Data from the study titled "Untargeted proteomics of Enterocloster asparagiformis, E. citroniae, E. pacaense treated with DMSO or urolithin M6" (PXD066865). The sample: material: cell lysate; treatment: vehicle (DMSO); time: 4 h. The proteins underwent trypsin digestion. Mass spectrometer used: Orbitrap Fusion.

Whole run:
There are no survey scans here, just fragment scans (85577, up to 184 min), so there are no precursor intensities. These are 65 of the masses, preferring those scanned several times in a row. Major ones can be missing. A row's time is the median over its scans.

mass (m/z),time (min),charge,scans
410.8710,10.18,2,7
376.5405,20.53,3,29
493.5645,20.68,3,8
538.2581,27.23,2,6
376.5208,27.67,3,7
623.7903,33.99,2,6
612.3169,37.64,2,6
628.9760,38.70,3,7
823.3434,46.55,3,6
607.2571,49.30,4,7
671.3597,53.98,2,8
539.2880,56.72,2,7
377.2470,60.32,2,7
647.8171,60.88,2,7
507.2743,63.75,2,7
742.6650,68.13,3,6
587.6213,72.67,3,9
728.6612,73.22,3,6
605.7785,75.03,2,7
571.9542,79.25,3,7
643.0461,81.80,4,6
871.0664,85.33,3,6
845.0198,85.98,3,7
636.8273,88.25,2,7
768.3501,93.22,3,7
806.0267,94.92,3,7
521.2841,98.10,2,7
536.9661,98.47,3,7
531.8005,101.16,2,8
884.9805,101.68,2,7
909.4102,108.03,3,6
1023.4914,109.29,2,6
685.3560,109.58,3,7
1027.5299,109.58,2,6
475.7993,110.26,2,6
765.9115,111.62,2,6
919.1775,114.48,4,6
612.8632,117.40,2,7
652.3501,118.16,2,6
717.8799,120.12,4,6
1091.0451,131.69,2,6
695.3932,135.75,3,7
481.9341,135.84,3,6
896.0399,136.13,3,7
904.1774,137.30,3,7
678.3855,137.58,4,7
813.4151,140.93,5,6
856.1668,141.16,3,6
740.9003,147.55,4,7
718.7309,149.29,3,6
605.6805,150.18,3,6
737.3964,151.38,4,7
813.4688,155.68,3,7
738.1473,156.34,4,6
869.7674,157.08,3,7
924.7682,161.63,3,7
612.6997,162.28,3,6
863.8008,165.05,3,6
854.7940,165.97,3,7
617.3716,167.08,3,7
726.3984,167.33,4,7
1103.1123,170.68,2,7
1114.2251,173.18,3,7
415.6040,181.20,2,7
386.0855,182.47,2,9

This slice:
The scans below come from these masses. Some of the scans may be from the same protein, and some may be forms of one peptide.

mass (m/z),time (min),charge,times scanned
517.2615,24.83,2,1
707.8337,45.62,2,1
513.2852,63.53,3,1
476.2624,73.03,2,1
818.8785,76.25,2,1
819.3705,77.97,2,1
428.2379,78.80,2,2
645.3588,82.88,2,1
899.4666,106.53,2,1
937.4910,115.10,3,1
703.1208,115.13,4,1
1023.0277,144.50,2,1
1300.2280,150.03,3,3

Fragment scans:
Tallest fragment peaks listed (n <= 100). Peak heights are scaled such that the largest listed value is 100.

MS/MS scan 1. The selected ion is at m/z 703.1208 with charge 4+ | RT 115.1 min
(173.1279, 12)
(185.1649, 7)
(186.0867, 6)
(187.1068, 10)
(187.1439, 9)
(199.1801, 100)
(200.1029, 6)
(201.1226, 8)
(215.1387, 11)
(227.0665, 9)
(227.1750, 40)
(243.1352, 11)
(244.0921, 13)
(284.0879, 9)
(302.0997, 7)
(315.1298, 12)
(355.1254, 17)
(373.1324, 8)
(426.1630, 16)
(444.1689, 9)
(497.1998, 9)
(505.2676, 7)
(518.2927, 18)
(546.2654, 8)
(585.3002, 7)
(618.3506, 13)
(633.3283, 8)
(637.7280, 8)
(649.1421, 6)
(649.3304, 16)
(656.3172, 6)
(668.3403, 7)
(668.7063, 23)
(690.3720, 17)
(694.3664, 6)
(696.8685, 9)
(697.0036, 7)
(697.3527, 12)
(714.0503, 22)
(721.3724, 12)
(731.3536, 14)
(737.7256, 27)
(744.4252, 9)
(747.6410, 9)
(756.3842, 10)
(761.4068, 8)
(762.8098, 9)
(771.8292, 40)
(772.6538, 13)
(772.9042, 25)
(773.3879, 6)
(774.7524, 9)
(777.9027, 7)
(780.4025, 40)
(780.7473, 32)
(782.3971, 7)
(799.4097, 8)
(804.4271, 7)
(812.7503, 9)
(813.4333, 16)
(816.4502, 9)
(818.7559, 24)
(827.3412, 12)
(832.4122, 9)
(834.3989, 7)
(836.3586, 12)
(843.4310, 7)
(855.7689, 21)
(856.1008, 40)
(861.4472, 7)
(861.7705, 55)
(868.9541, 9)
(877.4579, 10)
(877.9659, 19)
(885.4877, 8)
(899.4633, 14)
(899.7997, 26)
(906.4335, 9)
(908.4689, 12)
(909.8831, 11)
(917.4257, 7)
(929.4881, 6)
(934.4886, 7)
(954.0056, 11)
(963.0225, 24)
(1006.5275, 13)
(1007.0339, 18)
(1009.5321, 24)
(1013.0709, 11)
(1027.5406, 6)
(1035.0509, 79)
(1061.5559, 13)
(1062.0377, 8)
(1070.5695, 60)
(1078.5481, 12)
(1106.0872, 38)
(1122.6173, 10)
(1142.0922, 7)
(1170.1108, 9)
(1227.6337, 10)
Labelled peaks: 518.29 (y5); 633.33 (y6 +D); 1009.53 (y9 +TKF); 505.27 (y9++); 1122.62 (y10 +I); 618.35 (y11++ +I); 804.43 (y14++ +EKD); 877.97 (y15++ +F); 963.02 (y17++ +GL); 1006.53 (y18++ +S); 1035.05 (y19++ +G); 690.37 (y19+++); 1070.57 (y20++ +A); 714.05 (y20+++); 1106.09 (y21++ +A); 737.73 (y21+++); 761.41 (y22+++ +A); 1170.11 (y23++ +G); 1227.63 (y24++ +D); 818.76 (y24+++); 861.77 (y25+++ +E); 899.46 (y26+++ +L); 227.18 (b2 +IL); 868.95 (y15-H2O++); 954.01 (y17-H2O++); 1061.56 (y20-H2O++); 721.37 (b15-H2O++); 1007.03 (b20-NH3++); 199.18 (a2); 186.09 (GQ internal); 187.11 (SV internal); 187.14 (IT-CO internal); 200.10 (GAA internal); 215.14 (IT internal); 243.14 (LE internal); 244.09 (DGA internal); 284.09 (EDG-H2O internal); 302.10 (EDG internal); 315.13 (DGAA internal); 373.13 (EDGA internal); 899.80 (y26+++ iso1)
Assignment: ILEDGAAAGSGLFEKDIITKFDGQSVK (99%)

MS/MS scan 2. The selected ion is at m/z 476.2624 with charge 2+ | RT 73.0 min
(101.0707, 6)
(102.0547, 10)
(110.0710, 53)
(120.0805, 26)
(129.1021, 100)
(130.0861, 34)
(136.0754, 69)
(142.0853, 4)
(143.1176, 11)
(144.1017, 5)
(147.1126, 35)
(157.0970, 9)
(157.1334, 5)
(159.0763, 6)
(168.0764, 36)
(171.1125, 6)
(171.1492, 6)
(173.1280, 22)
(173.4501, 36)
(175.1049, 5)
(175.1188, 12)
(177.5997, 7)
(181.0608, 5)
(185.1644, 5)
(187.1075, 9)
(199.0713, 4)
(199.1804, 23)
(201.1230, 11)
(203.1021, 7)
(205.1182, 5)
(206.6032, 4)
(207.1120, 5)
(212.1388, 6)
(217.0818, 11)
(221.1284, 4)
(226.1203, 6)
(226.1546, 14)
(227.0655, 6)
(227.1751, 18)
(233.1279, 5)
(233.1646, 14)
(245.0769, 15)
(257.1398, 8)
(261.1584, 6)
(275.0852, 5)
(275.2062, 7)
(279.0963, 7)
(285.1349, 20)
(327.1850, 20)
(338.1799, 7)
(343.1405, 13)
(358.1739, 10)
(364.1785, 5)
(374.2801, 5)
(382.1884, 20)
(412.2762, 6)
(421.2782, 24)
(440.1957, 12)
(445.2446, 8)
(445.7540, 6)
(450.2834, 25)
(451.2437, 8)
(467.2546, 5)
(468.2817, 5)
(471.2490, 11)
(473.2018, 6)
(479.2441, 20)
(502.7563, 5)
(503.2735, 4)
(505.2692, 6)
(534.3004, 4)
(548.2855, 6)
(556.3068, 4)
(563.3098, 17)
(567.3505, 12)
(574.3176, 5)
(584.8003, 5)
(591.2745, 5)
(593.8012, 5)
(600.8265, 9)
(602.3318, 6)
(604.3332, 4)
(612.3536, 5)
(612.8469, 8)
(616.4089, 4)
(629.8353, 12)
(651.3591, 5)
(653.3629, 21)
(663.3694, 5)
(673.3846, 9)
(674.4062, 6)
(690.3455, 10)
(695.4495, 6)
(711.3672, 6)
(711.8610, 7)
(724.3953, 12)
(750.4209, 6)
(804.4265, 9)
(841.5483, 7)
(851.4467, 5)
Labelled peaks: nothing assigned
Assignment: no reliable match

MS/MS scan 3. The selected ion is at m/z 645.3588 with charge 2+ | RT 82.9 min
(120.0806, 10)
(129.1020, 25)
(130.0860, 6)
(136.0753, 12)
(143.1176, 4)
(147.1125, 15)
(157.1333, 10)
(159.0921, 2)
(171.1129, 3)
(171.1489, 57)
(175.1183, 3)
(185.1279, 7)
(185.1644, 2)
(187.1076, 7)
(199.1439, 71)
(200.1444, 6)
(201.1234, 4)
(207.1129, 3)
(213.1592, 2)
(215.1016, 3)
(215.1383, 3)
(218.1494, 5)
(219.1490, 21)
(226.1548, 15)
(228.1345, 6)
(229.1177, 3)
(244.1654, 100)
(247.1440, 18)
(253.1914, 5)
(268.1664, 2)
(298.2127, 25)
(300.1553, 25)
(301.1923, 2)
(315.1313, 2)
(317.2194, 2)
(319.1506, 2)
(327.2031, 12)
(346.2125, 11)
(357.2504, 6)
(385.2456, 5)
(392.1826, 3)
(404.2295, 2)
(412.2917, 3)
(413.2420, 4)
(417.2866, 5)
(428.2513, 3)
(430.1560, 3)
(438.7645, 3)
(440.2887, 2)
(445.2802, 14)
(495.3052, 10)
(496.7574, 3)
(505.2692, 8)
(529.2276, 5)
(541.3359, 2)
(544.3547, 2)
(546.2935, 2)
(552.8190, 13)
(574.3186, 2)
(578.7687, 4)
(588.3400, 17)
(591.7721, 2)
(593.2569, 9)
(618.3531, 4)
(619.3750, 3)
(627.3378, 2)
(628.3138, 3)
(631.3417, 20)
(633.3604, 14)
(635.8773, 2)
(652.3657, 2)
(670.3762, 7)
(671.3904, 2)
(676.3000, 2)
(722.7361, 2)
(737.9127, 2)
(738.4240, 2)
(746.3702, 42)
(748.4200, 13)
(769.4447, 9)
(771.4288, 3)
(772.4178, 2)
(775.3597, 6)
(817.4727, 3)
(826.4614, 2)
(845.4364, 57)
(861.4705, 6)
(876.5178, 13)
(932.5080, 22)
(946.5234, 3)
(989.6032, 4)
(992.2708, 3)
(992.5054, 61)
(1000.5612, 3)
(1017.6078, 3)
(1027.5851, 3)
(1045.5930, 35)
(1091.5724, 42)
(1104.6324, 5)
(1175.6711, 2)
Labelled peaks: 147.11 (y1 +K); 218.15 (y2 +A); 317.22 (y3 +V); 574.32 (y5 +EQ); 631.34 (y6 +G); 746.37 (y7 +D); 992.51 (y9 +FV); 496.76 (y9++); 1091.57 (y10 +V); 546.29 (y10++); 199.14 (b2 +VV); 298.21 (b3 +V); 445.28 (b4 +F); 544.35 (b5 +V); 845.44 (b8 +DGE); 129.10 (y1-H2O); 130.09 (y1-NH3); 201.12 (y2-NH3); 428.25 (y4-NH3); 171.15 (a2); 417.29 (a4); 143.12 (VA-CO internal); 171.11 (VA internal); 187.11 (VD-CO internal); 215.10 (VD internal); 219.15 (VF-CO internal); 228.13 (QV internal); 247.14 (VF internal); 315.13 (GEQ internal); 346.21 (VVF internal); 430.16 (DGEQ internal); 120.08 (immonium F)
Assignment: VVVFVDGEQVAK (99%)

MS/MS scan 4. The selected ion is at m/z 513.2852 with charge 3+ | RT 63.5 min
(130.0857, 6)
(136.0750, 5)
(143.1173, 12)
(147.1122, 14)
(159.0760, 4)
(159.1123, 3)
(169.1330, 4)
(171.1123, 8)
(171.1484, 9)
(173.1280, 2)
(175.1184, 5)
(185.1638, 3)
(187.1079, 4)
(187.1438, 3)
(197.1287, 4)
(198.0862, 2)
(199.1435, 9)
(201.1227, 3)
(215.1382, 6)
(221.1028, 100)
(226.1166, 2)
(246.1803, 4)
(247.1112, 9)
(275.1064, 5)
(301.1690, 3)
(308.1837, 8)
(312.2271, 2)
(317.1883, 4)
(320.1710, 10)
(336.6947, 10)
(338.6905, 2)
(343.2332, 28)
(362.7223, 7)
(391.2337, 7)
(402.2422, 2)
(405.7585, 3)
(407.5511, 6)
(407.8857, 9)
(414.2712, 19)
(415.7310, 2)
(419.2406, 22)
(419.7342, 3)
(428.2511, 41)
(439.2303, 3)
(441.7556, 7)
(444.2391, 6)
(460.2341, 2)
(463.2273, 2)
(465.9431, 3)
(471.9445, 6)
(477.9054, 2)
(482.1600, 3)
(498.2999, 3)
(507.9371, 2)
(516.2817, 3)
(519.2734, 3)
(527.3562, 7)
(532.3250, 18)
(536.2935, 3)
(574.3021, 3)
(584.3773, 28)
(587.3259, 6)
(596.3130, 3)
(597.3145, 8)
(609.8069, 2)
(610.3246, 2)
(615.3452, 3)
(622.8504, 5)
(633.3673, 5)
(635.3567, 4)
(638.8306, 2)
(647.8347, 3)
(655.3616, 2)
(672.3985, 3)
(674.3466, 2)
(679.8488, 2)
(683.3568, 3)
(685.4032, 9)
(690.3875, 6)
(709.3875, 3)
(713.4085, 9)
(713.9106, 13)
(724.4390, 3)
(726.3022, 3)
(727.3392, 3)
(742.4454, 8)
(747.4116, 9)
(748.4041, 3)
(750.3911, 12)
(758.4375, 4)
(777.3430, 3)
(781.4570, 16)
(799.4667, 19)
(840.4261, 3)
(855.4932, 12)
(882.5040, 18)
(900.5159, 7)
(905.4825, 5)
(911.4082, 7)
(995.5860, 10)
Labelled peaks: nothing assigned
Assignment: no confident match

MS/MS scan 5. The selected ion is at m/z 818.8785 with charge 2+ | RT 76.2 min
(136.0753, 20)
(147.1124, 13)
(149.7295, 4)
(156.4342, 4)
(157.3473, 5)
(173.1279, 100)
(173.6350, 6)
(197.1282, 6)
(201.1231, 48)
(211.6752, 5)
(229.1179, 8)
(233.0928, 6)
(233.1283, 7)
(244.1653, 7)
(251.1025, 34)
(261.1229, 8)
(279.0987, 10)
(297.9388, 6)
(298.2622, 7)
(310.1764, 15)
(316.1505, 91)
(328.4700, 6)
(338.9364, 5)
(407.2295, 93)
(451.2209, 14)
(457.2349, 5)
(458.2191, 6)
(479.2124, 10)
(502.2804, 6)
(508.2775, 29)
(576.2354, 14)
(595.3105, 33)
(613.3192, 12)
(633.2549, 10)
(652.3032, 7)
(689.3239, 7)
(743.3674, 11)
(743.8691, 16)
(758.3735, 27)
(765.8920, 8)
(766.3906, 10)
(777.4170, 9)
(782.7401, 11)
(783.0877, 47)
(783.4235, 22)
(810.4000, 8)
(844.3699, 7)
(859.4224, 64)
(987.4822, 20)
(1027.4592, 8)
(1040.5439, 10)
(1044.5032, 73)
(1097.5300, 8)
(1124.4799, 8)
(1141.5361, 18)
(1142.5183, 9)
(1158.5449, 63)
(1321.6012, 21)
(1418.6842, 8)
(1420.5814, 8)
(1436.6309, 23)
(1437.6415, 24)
Labelled peaks: 147.11 (y1 +K); 310.18 (y2 +Y); 407.23 (y3 +P); 508.28 (y4 +T); 595.31 (y5 +S); 758.37 (y6 +Y); 859.42 (y7 +T); 987.48 (y8 +Q); 1044.50 (y9 +G); 1158.54 (y10 +N); 1321.60 (y11 +Y); 1436.63 (y12 +D); 201.12 (b2 +SL); 316.15 (b3 +D); 479.21 (b4 +Y); 652.30 (y11-H2O++); 576.24 (b5-NH3); 633.25 (b6-NH3); 173.13 (a2); 451.22 (a4); 229.12 (LD internal); 233.09 (YS-H2O internal); 233.13 (PY-CO internal); 251.10 (YS internal); 261.12 (PY internal); 279.10 (DY internal); 136.08 (immonium Y); 1437.64 (y12 iso1)
Assignment: SLDYNGQTYSTPYK (99%)

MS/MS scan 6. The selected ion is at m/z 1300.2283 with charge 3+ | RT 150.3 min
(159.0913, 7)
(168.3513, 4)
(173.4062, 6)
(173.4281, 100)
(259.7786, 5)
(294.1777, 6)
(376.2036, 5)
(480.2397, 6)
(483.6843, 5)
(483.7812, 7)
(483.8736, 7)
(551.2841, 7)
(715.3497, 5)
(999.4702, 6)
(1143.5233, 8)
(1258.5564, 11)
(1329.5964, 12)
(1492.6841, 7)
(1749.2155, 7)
Labelled peaks: nothing assigned
Assignment: no reliable match

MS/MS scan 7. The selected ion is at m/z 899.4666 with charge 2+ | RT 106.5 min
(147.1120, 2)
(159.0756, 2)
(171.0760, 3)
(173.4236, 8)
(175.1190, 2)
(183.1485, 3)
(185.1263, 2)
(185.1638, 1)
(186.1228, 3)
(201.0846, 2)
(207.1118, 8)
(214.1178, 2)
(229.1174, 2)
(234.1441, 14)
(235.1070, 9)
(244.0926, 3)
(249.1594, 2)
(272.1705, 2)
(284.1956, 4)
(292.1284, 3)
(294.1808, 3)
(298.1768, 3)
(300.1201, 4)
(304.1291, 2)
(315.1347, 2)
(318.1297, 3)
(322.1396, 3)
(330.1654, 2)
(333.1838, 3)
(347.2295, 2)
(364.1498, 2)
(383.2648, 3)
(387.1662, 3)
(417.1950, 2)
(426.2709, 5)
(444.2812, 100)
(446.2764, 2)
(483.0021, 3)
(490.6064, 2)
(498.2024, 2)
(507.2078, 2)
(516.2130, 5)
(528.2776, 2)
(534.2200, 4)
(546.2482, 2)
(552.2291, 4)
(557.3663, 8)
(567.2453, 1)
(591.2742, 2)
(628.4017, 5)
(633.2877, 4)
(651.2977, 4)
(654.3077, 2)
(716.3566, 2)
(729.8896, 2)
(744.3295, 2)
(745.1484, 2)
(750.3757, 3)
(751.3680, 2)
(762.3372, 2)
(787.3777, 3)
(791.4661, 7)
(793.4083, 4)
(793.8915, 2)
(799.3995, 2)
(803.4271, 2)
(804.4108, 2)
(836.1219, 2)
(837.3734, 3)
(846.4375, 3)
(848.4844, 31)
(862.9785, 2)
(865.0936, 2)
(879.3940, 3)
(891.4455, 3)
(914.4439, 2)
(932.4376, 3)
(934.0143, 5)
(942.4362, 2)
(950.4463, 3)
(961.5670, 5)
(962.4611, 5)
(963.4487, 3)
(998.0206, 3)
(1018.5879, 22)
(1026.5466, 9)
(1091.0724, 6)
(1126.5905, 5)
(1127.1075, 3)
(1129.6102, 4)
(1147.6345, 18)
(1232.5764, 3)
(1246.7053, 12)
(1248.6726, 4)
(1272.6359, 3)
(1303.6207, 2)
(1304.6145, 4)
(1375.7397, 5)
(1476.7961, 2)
Labelled peaks: 147.11 (y1 +K); 234.14 (y2 +S); 347.23 (y3 +I); 444.28 (y4 +P); 557.37 (y5 +I); 628.40 (y6 +A); 791.47 (y7 +Y); 848.48 (y8 +G); 961.57 (y9 +I); 1018.59 (y10 +G); 1147.63 (y11 +E); 1246.71 (y12 +V); 1375.74 (y13 +E); 1476.80 (y14 +T); 235.11 (b2 +YA); 322.14 (b3 +S); 552.23 (b5 +TE); 651.30 (b6 +V); 837.37 (b8 +EG); 950.45 (b9 +I); 426.27 (y4-H2O); 1129.61 (y11-H2O); 729.89 (y14-H2O++); 304.13 (b3-H2O); 534.22 (b5-H2O); 633.29 (b6-H2O); 762.34 (b7-H2O); 932.44 (b9-H2O); 207.11 (a2); 159.08 (AS internal); 185.13 (AI internal); 229.12 (EV internal); 292.13 (GYA internal); 298.18 (PIS internal); 300.12 (STE-H2O internal); 318.13 (STE internal); 330.17 (TEV internal); 417.20 (STEV internal)
Assignment: YASTEVEGIGYAIPISK (99%)

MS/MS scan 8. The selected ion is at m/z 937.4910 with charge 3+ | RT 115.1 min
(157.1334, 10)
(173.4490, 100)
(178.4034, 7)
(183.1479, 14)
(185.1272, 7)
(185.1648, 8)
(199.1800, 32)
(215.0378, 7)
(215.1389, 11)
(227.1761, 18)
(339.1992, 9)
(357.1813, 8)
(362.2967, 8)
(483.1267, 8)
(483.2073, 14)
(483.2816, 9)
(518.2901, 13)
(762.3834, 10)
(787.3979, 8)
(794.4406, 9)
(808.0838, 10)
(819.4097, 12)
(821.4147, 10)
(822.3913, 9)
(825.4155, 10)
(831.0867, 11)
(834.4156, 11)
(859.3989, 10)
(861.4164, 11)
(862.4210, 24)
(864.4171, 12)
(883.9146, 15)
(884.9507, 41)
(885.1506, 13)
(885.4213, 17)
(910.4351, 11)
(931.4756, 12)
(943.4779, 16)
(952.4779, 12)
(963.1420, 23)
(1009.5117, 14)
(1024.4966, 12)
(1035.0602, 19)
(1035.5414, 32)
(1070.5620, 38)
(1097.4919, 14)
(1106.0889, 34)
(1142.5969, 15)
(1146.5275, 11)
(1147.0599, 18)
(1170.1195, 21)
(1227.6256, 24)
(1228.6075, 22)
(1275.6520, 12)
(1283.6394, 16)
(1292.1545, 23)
Labelled peaks: 518.29 (y5); 1009.51 (y9); 1035.06 (y19++); 1070.56 (y20++ +A); 1106.09 (y21++ +A); 1170.12 (y23++ +GA); 1227.63 (y24++ +D); 1292.15 (y25++ +E); 227.18 (b2 +IL); 885.42 (b10); 762.38 (y7-H2O); 1283.64 (y25-NH3++); 199.18 (a2); 931.48 (parent-NH3+++)
Assignment: ILEDGAAAGSGLFEKDIITKFDGQSVK as its M+1 isotope (90%)

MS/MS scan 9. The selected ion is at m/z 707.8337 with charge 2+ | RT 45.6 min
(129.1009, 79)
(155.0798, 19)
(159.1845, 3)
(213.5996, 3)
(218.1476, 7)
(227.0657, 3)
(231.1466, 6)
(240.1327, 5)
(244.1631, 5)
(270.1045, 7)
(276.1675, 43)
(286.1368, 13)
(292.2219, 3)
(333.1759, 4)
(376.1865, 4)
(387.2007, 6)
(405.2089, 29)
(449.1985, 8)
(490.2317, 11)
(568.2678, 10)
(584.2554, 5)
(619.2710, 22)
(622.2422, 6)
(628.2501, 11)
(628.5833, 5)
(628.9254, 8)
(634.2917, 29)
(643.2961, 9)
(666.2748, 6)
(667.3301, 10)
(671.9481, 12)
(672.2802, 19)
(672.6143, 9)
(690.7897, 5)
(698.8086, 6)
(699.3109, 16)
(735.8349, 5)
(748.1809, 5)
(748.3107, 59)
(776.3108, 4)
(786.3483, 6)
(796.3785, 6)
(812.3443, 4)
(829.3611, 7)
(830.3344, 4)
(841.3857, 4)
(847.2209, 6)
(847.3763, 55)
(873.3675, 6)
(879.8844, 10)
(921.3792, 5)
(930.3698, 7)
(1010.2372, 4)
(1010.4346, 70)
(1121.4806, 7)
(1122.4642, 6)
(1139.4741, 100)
Labelled peaks: 376.19 (y4); 490.23 (y5 +N); 619.27 (y6 +E); 748.31 (y7 +E); 847.38 (y8 +V); 1010.43 (y9 +Y); 1139.47 (y10 +E); 634.29 (y11++ +K); 276.17 (b2 +FK); 405.21 (b3 +E); 568.27 (b4 +Y); 667.33 (b5 +V); 796.38 (b6 +E); 829.36 (y8-H2O); 1121.48 (y10-H2O); 1122.46 (y10-NH3); 387.20 (b3-H2O); 698.81 (parent-H2O++); 699.31 (parent-NH3++)
Assignment: FKEYVEENSGGR (99%)

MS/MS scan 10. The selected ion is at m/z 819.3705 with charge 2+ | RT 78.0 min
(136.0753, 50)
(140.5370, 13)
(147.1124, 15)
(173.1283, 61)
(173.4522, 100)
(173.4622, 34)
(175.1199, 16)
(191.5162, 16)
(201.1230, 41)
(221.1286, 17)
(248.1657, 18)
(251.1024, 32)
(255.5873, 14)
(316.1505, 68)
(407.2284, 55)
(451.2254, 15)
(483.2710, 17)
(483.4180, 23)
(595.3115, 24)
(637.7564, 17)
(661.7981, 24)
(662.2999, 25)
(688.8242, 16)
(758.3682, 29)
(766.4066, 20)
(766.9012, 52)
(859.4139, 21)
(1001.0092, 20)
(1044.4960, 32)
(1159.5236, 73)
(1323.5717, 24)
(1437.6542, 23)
Against scan 5, this peptide measures about 0.98 Da heavier. The peaks in common include that scan's b2, b3, y1, y3, y5, y6, y7 and y9. Shifted by that mass: scan 5's y10 to 1159.52.
Labelled peaks: 147.11 (y1 +K); 407.23 (y3 +PY); 595.31 (y5 +ST); 758.37 (y6 +Y); 859.41 (y7 +T); 1044.50 (y9 +GQ); 1159.52 (y10 +N[+0.9840]); 661.80 (y11++ +Y); 201.12 (b2 +SL); 316.15 (b3 +D); 173.13 (a2); 251.10 (YS internal); 136.08 (immonium Y); 662.30 (y11++ iso1)
Assignment: SLDYN[+0.9840]GQTYSTPYK (90%)

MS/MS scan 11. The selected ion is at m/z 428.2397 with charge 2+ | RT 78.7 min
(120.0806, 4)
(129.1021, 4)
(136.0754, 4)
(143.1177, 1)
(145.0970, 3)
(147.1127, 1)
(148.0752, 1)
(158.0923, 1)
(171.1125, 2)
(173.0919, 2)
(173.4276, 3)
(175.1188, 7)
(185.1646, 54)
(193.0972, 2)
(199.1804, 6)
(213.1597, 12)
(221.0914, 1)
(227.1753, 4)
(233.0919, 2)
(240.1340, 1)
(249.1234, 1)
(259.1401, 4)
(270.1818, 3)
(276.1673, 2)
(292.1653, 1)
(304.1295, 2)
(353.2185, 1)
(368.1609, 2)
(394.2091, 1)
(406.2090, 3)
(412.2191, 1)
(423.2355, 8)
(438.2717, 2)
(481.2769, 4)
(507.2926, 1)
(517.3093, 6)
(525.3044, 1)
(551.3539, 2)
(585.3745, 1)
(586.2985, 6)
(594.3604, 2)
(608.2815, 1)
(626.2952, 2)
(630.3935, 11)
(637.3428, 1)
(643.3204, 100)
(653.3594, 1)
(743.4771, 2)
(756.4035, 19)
Labelled peaks: 175.12 (y1 +R); 276.17 (y2 +T); 423.24 (y3 +F); 586.30 (y4 +Y); 643.32 (y5 +G); 756.40 (y6 +L); 213.16 (b2 +VL); 270.18 (b3 +G); 158.09 (y1-NH3); 259.14 (y2-NH3); 406.21 (y3-NH3); 626.30 (y5-NH3); 185.16 (a2); 143.12 (LG-CO internal); 171.11 (LG internal); 193.10 (GY-CO internal); 221.09 (GY internal); 249.12 (FT internal); 368.16 (GYF internal); 120.08 (immonium F); 136.08 (immonium Y)
Assignment: VLGYFTR (99%)

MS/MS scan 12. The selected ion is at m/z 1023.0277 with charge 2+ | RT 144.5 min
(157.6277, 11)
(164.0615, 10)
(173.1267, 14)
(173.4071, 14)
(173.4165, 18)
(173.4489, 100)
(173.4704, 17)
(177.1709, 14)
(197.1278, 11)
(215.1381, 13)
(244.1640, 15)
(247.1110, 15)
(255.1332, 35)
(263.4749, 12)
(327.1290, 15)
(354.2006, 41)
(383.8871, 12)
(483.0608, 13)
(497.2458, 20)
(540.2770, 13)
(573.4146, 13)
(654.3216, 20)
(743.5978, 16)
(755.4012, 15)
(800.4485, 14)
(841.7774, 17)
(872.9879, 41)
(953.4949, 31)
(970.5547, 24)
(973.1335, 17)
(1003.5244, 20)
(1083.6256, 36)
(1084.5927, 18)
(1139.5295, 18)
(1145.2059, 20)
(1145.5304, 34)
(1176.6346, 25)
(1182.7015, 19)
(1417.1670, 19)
Labelled peaks: 244.16 (y2 +PK); 800.45 (y7); 970.55 (y9 +AV); 1083.63 (y10 +I); 1182.70 (y11 +V); 1145.53 (b12)
Assignment: GTDSDSDLAVIAVSLENIPK as its M+1 isotope (90%)

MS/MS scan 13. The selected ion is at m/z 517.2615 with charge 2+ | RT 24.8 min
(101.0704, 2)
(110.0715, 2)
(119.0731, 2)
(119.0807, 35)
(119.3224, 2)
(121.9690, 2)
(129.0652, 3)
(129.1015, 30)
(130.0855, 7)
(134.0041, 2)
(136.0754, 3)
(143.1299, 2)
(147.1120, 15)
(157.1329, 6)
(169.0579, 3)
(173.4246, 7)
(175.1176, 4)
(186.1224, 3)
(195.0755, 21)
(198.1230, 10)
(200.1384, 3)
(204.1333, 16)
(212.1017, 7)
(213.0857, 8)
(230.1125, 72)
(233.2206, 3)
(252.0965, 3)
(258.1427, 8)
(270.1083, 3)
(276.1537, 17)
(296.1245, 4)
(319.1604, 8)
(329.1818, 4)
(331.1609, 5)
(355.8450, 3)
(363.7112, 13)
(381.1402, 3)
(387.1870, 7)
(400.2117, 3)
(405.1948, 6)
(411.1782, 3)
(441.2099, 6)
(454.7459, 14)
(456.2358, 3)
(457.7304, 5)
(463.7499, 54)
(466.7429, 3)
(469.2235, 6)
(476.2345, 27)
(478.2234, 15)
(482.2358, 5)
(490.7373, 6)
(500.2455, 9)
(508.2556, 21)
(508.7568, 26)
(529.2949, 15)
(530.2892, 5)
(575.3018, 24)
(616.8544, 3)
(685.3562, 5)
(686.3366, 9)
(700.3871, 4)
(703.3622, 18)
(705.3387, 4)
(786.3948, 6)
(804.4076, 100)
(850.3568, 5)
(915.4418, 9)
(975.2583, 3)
Labelled peaks: 147.11 (y1 +K); 276.15 (y2 +E); 405.19 (y3 +E); 476.23 (y4 +A); 575.30 (y5 +V); 703.36 (y6 +Q); 804.41 (y7 +T); 466.74 (y8++ +Q); 230.11 (b2 +TQ); 331.16 (b3 +T); 129.10 (y1-H2O); 130.09 (y1-NH3); 258.14 (y2-H2O); 387.19 (y3-H2O); 685.36 (y6-H2O); 686.34 (y6-NH3); 786.39 (y7-H2O); 915.44 (y8-NH3); 457.73 (y8-H2O++); 212.10 (b2-H2O); 213.09 (b2-NH3); 441.21 (b4-H2O); 508.26 (parent-H2O++); 329.18 (TQV internal); 101.07 (immonium Q); 508.76 (parent-H2O++ iso1)
Assignment: TQTQVAEEK (99%)

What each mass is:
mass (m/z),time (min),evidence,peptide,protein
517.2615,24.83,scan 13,TQTQVAEEK,Trypsin (C0CVL0)
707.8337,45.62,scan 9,FKEYVEENSGGR,TRAP transporter substrate-binding protein (A0ABV1D6D2)
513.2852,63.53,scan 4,unknown,-
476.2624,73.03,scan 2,unknown,-
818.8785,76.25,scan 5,SLDYNGQTYSTPYK,DUF6672 family protein (A0ABV1D8V4)
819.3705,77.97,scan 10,SLDYN[+0.9840]GQTYSTPYK,DUF6672 family protein (A0ABV1D8V4)
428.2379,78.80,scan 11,VLGYFTR,TRAP transporter substrate-binding protein (A0ABV1D6D2)
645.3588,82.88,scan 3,VVVFVDGEQVAK,DUF6672 family protein (A0ABV1D8V4)
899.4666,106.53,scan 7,YASTEVEGIGYAIPISK,Trypsin (C0CVL0)
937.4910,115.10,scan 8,ILEDGAAAGSGLFEKDIITKFDGQSVK as its M+1 isotope,Trypsin (C0CVL0)
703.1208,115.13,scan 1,ILEDGAAAGSGLFEKDIITKFDGQSVK,Trypsin (C0CVL0)
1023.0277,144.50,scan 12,GTDSDSDLAVIAVSLENIPK as its M+1 isotope,Trypsin (C0CVL0)
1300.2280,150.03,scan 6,unknown,-

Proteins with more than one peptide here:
- Scans 1, 7, 8, 12 and 13: 4 peptides of Trypsin (CLOSTASPAR_01013, C0CVL0, [Clostridium] asparagiforme). These scans cover residues 214-233, 322-338, 351-359 and 389-415 of its 462 residues.
- Scans 3, 5 and 10: 2 peptides of DUF6672 family protein (WMQ36_17760, A0ABV1D8V4, Enterocloster hominis). These scans cover residues 39-64 of its 158 residues.
- Scans 9 and 11: 2 peptides of TRAP transporter substrate-binding protein (WMQ36_13325, A0ABV1D6D2, Enterocloster hominis). These scans cover residues 79-90 and 171-177 of its 358 residues.